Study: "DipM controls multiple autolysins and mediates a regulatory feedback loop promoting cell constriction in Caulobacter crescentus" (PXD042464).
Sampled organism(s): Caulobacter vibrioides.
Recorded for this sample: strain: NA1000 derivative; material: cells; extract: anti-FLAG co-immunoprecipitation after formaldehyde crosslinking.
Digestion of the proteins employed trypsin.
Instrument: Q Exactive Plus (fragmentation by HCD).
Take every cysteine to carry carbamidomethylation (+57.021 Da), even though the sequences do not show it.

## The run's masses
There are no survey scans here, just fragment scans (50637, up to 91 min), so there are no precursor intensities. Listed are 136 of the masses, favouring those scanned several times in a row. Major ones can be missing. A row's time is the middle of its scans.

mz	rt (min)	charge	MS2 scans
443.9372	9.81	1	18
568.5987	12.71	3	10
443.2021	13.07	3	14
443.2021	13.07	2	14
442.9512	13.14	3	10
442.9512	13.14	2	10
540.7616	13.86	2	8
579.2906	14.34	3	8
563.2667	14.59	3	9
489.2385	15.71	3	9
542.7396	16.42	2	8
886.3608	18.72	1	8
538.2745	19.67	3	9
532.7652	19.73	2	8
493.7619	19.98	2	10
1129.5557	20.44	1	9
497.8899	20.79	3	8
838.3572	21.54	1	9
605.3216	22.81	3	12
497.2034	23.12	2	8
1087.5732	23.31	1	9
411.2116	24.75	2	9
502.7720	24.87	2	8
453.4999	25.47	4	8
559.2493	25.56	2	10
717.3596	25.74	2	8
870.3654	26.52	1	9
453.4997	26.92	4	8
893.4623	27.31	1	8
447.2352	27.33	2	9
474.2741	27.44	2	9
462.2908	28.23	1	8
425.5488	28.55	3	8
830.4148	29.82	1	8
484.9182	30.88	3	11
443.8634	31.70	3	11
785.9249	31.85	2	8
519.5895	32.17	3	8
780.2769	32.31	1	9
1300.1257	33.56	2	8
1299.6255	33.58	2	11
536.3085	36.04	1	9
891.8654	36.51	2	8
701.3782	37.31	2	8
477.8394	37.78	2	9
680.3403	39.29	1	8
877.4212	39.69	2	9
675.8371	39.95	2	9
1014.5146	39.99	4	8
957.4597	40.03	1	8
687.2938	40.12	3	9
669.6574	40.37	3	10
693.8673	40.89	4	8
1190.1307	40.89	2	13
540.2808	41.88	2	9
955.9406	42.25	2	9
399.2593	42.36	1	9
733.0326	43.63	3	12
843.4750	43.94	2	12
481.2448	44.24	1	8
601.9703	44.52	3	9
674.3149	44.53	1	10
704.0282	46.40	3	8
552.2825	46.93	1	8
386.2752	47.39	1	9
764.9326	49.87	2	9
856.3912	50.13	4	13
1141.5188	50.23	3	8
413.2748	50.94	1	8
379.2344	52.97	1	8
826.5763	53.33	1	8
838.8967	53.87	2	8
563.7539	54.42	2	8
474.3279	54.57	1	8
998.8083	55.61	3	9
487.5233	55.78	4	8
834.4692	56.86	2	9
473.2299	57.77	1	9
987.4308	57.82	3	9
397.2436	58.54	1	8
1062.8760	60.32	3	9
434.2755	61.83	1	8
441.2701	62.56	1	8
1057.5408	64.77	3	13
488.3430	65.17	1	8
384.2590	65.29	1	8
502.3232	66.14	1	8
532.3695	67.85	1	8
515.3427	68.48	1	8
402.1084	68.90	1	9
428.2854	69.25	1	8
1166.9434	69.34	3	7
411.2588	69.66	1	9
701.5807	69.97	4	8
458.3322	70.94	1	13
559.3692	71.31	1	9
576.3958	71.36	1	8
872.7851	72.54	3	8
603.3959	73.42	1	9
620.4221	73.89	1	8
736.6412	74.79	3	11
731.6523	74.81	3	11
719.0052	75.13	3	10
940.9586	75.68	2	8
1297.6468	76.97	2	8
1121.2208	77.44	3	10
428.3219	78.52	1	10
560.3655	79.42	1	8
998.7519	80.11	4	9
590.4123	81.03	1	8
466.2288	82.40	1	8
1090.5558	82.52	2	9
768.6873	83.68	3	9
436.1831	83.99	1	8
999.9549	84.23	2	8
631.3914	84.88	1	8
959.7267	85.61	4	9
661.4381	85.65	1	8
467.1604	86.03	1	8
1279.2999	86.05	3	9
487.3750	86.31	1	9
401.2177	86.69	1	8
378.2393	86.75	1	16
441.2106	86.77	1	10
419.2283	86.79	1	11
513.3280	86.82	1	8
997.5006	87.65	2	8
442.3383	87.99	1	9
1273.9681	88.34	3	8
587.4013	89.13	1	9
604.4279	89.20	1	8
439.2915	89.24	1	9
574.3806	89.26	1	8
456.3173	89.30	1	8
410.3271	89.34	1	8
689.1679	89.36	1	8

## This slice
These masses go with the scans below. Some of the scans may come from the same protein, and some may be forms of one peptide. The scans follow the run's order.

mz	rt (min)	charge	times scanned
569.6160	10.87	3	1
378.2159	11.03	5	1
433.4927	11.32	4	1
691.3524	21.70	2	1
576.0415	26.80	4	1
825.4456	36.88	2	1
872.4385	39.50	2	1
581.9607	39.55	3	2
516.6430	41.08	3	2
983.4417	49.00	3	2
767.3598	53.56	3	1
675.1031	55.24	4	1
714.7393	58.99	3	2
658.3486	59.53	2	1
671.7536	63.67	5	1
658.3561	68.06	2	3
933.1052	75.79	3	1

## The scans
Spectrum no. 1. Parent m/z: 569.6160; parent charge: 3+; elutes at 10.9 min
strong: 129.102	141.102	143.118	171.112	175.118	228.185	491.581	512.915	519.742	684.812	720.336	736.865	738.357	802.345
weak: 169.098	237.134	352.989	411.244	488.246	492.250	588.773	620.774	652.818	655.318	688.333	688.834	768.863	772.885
Ranked matches:
  VAPAKSDVHM(ox)EDVHR, near certain
Marked peaks: 141.102 (AP-CO internal), 143.118 (a2), 169.098 (AP internal), 171.112 (b2), 175.118 (y1), 237.134 (VH internal), 411.244 (y3), 519.742 (y8^2+), 588.773 (y10-CH4SO^2+), 620.774 (y10^2+), 652.818 (y11-CH4SO^2+), 655.318 (y5), 684.812 (y11^2+), 688.333 (y12-CH4SO^2+), 688.834 (y12-CH4SO^2+ isotope), 720.336 (y12^2+), 736.865 (y13-CH4SO^2+), 768.863 (y13^2+), 802.345 (y6)

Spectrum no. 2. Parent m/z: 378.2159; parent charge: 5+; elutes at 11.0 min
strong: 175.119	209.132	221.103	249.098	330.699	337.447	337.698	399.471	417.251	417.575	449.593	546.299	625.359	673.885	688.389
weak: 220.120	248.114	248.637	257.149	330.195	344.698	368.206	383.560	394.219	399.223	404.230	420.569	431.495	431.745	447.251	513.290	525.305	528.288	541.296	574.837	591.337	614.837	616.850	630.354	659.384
Ranked matches:
  FKQHPTVRPHLEGGKR, near certain
Marked peaks: 175.119 (y1), 209.132 (y4^2+), 330.195 (y6^2+), 383.560 (y10^3+), 394.219 (KQH internal), 404.230 (b3), 447.251 (y8^2+), 449.593 (y12^3+), 525.305 (y9^2+), 528.288 (y5-H2O), 546.299 (y5), 574.837 (y10^2+), 614.837 (b10^2+), 616.850 (y11-NH3^2+), 625.359 (y11^2+), 659.384 (y6), 673.885 (y12^2+), 688.389 (PTVRPH internal)

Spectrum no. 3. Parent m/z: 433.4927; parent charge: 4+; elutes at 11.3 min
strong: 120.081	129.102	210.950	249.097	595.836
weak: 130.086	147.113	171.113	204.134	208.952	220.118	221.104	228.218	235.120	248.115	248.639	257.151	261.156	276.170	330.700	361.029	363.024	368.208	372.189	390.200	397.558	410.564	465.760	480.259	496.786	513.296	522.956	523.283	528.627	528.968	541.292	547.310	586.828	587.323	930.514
Against scan 2, this peptide measures about 156.10 Da lighter. Moved by the same mass, divided by the ion's charge: scan 2's y5 to 390.200 (y4 here), y10^2+ to 496.786 (y9^2+ here), y11^2+ to 547.310 (y10^2+ here), y12^2+ to 595.836 (y11^2+ here), y12^3+ to 397.558 (y11^3+ here).
Ranked matches:
  FKQHPTVRPHLEGGK, near certain
Marked peaks: 120.081 (imm(F)), 129.102 (y1-H2O), 130.086 (y1-NH3), 147.113 (y1), 204.134 (y2), 235.120 (HP internal), 261.156 (y3), 276.170 (b2), 372.189 (y4-H2O), 390.200 (y4), 397.558 (y11^3+), 496.786 (y9^2+), 513.296 (a4), 523.283 (b4-H2O), 528.627 (y14^3+), 541.292 (b4), 547.310 (y10^2+), 586.828 (y11-H2O^2+), 587.323 (y11-NH3^2+), 595.836 (y11^2+)

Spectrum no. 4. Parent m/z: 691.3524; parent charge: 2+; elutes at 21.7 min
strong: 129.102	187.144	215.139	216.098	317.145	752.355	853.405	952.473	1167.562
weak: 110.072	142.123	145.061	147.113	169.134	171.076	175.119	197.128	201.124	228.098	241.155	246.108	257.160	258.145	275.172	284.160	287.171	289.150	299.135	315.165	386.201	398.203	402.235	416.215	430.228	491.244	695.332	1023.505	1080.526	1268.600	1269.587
Ranked matches:
  ITSGAVTGGFSEQK, near certain
Marked peaks: 129.102 (y1-H2O), 145.061 (SG internal), 147.113 (y1), 187.144 (a2), 197.128 (b2-H2O), 201.124 (VT internal), 215.139 (b2), 216.098 (SGA internal), 228.098 (TSG-H2O internal), 246.108 (TSG internal), 257.160 (y2-H2O), 258.145 (y2-NH3), 275.172 (y2), 284.160 (b3-H2O), 315.165 (SGAV internal), 317.145 (TSGA internal), 386.201 (y3-H2O), 402.235 (a5), 430.228 (b5), 491.244 (y4), 695.332 (y6), 752.355 (y7), 853.405 (y8), 952.473 (y9), 1023.505 (y10), 1080.526 (y11), 1167.562 (y12), 1268.600 (y13)

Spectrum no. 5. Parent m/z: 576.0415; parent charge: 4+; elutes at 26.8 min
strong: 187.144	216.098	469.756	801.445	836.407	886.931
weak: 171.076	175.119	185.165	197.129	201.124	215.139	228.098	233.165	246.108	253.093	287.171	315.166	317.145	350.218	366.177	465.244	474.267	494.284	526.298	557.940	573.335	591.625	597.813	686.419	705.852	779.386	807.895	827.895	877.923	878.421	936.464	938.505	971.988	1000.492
Ranked matches:
  ITSGAVTGGFSEQKLESDRYR, near certain
Marked peaks: 175.119 (y1), 187.144 (a2), 197.129 (b2-H2O), 201.124 (VT internal), 215.139 (b2), 216.098 (SGA internal), 228.098 (TSG-H2O internal), 246.108 (TSG internal), 315.166 (SGAV internal), 317.145 (TSGA internal), 494.284 (y3), 557.940 (y14^3+), 591.625 (y15^3+), 597.813 (y9^2+), 705.852 (y11^2+), 779.386 (y12^2+), 807.895 (y13^2+), 827.895 (y14-NH3^2+), 836.407 (y14^2+), 877.923 (y15-H2O^2+), 878.421 (y15-NH3^2+), 886.931 (y15^2+), 936.464 (y16^2+), 971.988 (y17^2+), 1000.492 (y18^2+)
Likely co-fragmented peptide: VIHDLVGIER/2 at m/z 575.83, with 350.218 (b3), 465.244 (b4), 474.267 (y4), 573.335 (y5), 686.419 (y6), 801.445 (y7), 938.505 (y8)

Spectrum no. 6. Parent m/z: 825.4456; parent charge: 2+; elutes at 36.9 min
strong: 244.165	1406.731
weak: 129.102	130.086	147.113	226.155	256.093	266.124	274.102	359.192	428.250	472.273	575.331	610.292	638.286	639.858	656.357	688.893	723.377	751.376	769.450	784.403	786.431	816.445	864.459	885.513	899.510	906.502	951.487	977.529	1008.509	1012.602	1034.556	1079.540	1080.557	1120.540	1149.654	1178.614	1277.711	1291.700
Ranked matches:
  GSEVGAHILSGAVIDPK, near certain
Marked peaks: 129.102 (y1-H2O), 130.086 (y1-NH3), 147.113 (y1), 226.155 (y2-H2O), 244.165 (y2), 256.093 (b3-H2O), 266.124 (GAH internal), 274.102 (b3), 359.192 (y3), 472.273 (y4), 575.331 (y11^2+), 610.292 (a7), 638.286 (b7), 688.893 (y14^2+), 723.377 (a8), 751.376 (b8), 786.431 (y8), 816.445 (precursor-H2O^2+), 864.459 (b9), 899.510 (y9), 951.487 (b10), 1008.509 (b11), 1012.602 (y10), 1079.540 (b12), 1149.654 (y11), 1178.614 (b13), 1277.711 (y13), 1291.700 (b14), 1406.731 (b15)

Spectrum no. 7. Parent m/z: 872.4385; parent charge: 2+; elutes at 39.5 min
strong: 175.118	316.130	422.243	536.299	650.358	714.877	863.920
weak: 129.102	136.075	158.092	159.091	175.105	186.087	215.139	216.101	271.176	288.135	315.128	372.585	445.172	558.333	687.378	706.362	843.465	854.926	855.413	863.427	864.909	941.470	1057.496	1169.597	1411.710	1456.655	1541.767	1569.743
Ranked matches:
  WEELDLDRENGVIR, near certain
Marked peaks: 158.092 (y1-NH3), 159.091 (imm(W)), 175.118 (y1), 271.176 (y2-NH3), 288.135 (a2), 316.130 (b2), 422.243 (y7^2+), 445.172 (b3), 536.299 (y9^2+), 558.333 (y5), 650.358 (y11^2+), 687.378 (y6), 706.362 (y12-NH3^2+), 714.877 (y12^2+), 843.465 (y7), 863.427 (precursor-H2O^2+), 863.920 (precursor-NH3^2+), 941.470 (y8-NH3), 1057.496 (b8), 1169.597 (y10-NH3), 1411.710 (y12-NH3), 1456.655 (b12), 1541.767 (a13), 1569.743 (b13)

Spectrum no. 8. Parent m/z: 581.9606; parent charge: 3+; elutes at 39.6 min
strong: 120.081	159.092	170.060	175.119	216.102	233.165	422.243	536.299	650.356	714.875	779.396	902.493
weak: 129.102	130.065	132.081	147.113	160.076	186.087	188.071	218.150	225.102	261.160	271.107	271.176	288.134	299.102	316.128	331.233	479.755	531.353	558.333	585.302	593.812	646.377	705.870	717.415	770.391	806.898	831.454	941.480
The same neutral mass as scan 7, at another charge and at about the same time. The peaks in common include that scan's b2, y1, y5, y7^2+, y9^2+, y11^2+ and y12^2+.
Ranked matches:
  WEELDLDRENGVIR, near certain
Marked peaks: 159.092 (imm(W)), 175.119 (y1), 271.176 (y2-NH3), 288.134 (a2), 316.128 (b2), 422.243 (y7^2+), 479.755 (y8^2+), 536.299 (y9^2+), 558.333 (y5), 585.302 (y10-NH3^2+), 593.812 (y10^2+), 650.356 (y11^2+), 705.870 (y12-H2O^2+), 714.875 (y12^2+), 770.391 (y13-H2O^2+), 779.396 (y13^2+), 941.480 (y8-NH3)

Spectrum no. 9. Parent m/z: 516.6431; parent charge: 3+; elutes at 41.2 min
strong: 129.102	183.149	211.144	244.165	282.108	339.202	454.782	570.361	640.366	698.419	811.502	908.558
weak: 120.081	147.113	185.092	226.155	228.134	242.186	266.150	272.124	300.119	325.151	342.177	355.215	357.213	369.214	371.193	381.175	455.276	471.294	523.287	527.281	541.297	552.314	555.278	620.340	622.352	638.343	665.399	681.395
Ranked matches:
  LKDPSVPIQVNLPK, near certain
Marked peaks: 129.102 (y1-H2O), 147.113 (y1), 183.149 (PI-CO internal), 185.092 (PS internal), 211.144 (PI internal), 226.155 (y2-H2O), 228.134 (QV internal), 242.186 (b2), 244.165 (y2), 282.108 (DPS-H2O internal), 300.119 (DPS internal), 339.202 (b3-H2O), 342.177 (QVN internal), 357.213 (b3), 369.214 (b7^2+), 454.782 (y8^2+), 471.294 (y4), 523.287 (b5-H2O), 541.297 (b5), 552.314 (PIQVN internal), 570.361 (y5), 622.352 (b6-H2O), 640.366 (b6), 665.399 (PIQVNL internal), 681.395 (y6-NH3), 698.419 (y6), 811.502 (y7), 908.558 (y8)

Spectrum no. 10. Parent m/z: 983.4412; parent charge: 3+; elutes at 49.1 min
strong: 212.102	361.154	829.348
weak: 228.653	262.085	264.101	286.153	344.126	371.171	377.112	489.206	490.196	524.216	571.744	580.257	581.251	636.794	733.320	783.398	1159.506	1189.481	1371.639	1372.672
Ranked matches:
  TCDIKDPSQNIVWTTPEGGGGPNYPNM, very likely
Marked peaks: 212.102 (PN internal), 262.085 (b2), 264.101 (y2), 286.153 (VW internal), 344.126 (y3-NH3), 361.154 (y3), 377.112 (b3), 489.206 (NYPN internal), 490.196 (b4), 524.216 (y4), 571.744 (b10-NH3^2+), 580.257 (b10^2+), 636.794 (b11^2+), 733.320 (b6), 1159.506 (b10), 1189.481 (y12)

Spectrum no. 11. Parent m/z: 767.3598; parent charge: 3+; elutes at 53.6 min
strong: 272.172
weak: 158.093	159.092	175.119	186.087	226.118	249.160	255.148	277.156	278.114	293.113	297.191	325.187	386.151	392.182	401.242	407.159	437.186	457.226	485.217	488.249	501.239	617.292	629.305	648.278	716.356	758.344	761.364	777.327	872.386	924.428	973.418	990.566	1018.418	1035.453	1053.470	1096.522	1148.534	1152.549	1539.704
Ranked matches:
  LYCPAGVYEVLYNEQGGDPR, near certain
Marked peaks: 158.093 (y1-NH3), 175.119 (y1), 186.087 (QG internal), 226.118 (PAG internal), 249.160 (a2), 255.148 (y2-NH3), 272.172 (y2), 277.156 (b2), 278.114 (YN internal), 293.113 (YE internal), 325.187 (PAGV internal), 386.151 (CPAG internal), 392.182 (VYE internal), 407.159 (YNE internal), 437.186 (b3), 488.249 (PAGVY internal), 501.239 (y5), 617.292 (PAGVYE internal), 629.305 (y6), 758.344 (y7), 761.364 (b7), 872.386 (y8), 924.428 (b8), 1018.418 (y9-NH3), 1035.453 (y9), 1053.470 (b9), 1148.534 (y10), 1152.549 (b10), 1539.704 (y13)

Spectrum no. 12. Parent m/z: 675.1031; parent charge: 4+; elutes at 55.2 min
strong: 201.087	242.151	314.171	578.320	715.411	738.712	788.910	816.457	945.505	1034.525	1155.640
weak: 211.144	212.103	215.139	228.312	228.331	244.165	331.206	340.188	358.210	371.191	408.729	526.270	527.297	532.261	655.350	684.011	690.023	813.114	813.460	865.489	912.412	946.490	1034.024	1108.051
Ranked matches:
  GLAELFPNWKEEGAPLETPVTKDR, very likely
Marked peaks: 201.087 (AE internal), 211.144 (PL internal), 212.103 (PN internal), 242.151 (b3), 314.171 (LAE internal), 340.188 (PLE internal), 358.210 (y6^2+), 371.191 (b4), 408.729 (y7^2+), 578.320 (y10^2+), 715.411 (y6), 738.712 (y19^3+), 816.457 (y7), 945.505 (y8), 1034.024 (y18^2+), 1034.525 (y18^2+ isotope), 1155.640 (y10)

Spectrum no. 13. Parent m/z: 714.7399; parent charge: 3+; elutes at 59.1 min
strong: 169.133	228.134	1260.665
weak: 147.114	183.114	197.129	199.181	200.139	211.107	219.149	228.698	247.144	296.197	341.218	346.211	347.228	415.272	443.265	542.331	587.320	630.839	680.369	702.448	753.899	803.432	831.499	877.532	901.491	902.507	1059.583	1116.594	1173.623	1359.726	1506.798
Ranked matches:
  LNIPVVFVSGGPMEAGKVTVK, near certain
Marked peaks: 147.114 (y1), 169.133 (PV-CO internal), 197.129 (PV internal), 200.139 (a2), 211.107 (b2-NH3), 219.149 (VF-CO internal), 228.134 (b2), 247.144 (VF internal), 296.197 (PVV internal), 341.218 (b3), 346.211 (VVF internal), 347.228 (y3), 443.265 (PVVF internal), 542.331 (PVVFV internal), 587.320 (y12^2+), 630.839 (y13^2+), 680.369 (y14^2+), 702.448 (y7), 753.899 (y15^2+), 803.432 (y16^2+), 831.499 (y8), 901.491 (y18^2+), 1059.583 (y10), 1116.594 (y11), 1173.623 (y12), 1260.665 (y13), 1359.726 (y14), 1506.798 (y15)

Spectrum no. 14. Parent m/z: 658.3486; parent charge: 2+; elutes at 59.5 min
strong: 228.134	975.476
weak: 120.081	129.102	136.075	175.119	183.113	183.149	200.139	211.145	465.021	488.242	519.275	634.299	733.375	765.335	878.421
Ranked matches:
  GAVLPIMDLACR, near certain
Marked peaks: 175.119 (y1), 183.149 (LP-CO internal), 200.139 (a3), 211.145 (LP internal), 228.134 (b3), 488.242 (y8^2+), 519.275 (y4), 634.299 (y5), 765.335 (y6), 878.421 (y7), 975.476 (y8)

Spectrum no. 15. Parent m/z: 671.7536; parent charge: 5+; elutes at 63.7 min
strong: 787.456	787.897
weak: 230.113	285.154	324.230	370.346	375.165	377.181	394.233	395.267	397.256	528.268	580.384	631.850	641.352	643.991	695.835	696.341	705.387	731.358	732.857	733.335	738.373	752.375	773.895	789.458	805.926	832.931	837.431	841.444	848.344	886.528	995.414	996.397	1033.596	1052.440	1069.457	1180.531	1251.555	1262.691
Ranked matches:
  ATGMKDEDFGKPIIAVANSFTQFVPGHVHLK, near certain
Marked peaks: 230.113 (b3), 285.154 (VAN internal), 324.230 (PII internal), 377.181 (FTQ internal), 394.233 (y7^2+), 395.267 (PIIA internal), 397.256 (y3), 528.268 (PGHVH internal), 631.850 (y11^2+), 641.352 (PGHVHL internal), 695.835 (b13^2+), 696.341 (b13^2+ isotope), 705.387 (y12^2+), 752.375 (b14^2+), 787.456 (y7), 787.897 (b15^2+), 805.926 (y14^2+), 832.931 (y15-NH3^2+), 837.431 (b16^2+), 841.444 (y15^2+), 848.344 (b8), 886.528 (y8), 995.414 (b9), 1033.596 (y9), 1052.440 (b10), 1180.531 (b11), 1262.691 (y11)

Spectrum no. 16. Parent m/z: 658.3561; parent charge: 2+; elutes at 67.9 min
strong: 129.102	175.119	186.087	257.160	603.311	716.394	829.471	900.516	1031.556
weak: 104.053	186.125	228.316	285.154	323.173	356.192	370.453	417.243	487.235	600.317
Ranked matches:
  AGGVMAILGELER, near certain
Marked peaks: 104.053 (imm(M)), 175.119 (y1), 186.087 (b3), 257.160 (a4), 285.154 (b4), 417.243 (y3), 487.235 (b6), 600.317 (b7), 603.311 (y5), 716.394 (y6), 829.471 (y7), 900.516 (y8), 1031.556 (y9)

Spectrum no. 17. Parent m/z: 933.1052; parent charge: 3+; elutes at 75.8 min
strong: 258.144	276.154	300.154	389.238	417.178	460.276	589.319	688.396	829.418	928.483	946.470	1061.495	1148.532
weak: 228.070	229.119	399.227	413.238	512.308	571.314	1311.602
Ranked matches:
  ALDLVDAMVVAADDSYSDEEVEAIEK, near certain
Marked peaks: 229.119 (LD internal), 258.144 (y2-H2O), 276.154 (y2), 300.154 (b3), 389.238 (y3), 413.238 (b4), 417.178 (VDAM internal), 460.276 (y4), 512.308 (b5), 571.314 (y5-H2O), 589.319 (y5), 688.396 (y6), 829.418 (b8), 928.483 (b9), 946.470 (y8), 1061.495 (y9), 1148.532 (y10), 1311.602 (y11)

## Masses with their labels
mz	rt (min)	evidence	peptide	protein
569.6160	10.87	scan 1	VAPAKSDVHM(ox)EDVHR	ilvD
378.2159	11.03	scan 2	FKQHPTVRPHLEGGKR	fzeA
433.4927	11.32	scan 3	FKQHPTVRPHLEGGK	fzeA
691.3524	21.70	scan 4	ITSGAVTGGFSEQK	DUF4136 domain-containing protein (A0A0H3C597)
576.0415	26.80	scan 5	ITSGAVTGGFSEQKLESDRYR	DUF4136 domain-containing protein (A0A0H3C597)
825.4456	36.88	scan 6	GSEVGAHILSGAVIDPK	fzeA
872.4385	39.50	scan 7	WEELDLDRENGVIR	ilvD
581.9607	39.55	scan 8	WEELDLDRENGVIR	ilvD
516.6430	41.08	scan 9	LKDPSVPIQVNLPK	fzeA
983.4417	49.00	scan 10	TCDIKDPSQNIVWTTPEGGGGPNYPNM	fzeA
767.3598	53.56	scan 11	LYCPAGVYEVLYNEQGGDPR	fzeA
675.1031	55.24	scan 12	GLAELFPNWKEEGAPLETPVTKDR	fzeA
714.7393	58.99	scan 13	LNIPVVFVSGGPMEAGKVTVK	ilvD
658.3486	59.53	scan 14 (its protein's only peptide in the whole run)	GAVLPIMDLACR	cheW (rests on one peptide)
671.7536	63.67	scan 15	ATGMKDEDFGKPIIAVANSFTQFVPGHVHLK	ilvD
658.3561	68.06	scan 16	AGGVMAILGELER	ilvD
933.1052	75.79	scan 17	ALDLVDAMVVAADDSYSDEEVEAIEK	ilvD

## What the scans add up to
- Scans 1, 7, 8, 13, 15, 16 and 17: 6 peptides of Dihydroxy-acid dehydratase (ilvD, B8H367). These scans cover residues 24-54, 136-156, 161-186, 314-341 and 397-410 of its 617 residues.
- Scans 2, 3, 6, 9, 10, 11 and 12: 7 peptides of Electron transfer flavoprotein-ubiquinone oxidoreductase (fzeA, A0A0H3C7Z9). These scans cover residues 49-89, 285-300, 480-493, 500-519 and 532-558 of its 558 residues.
- Scans 4 and 5: 2 peptides of DUF4136 domain-containing protein (CCNA_00124, A0A0H3C597). These scans cover residues 31-51 of its 195 residues.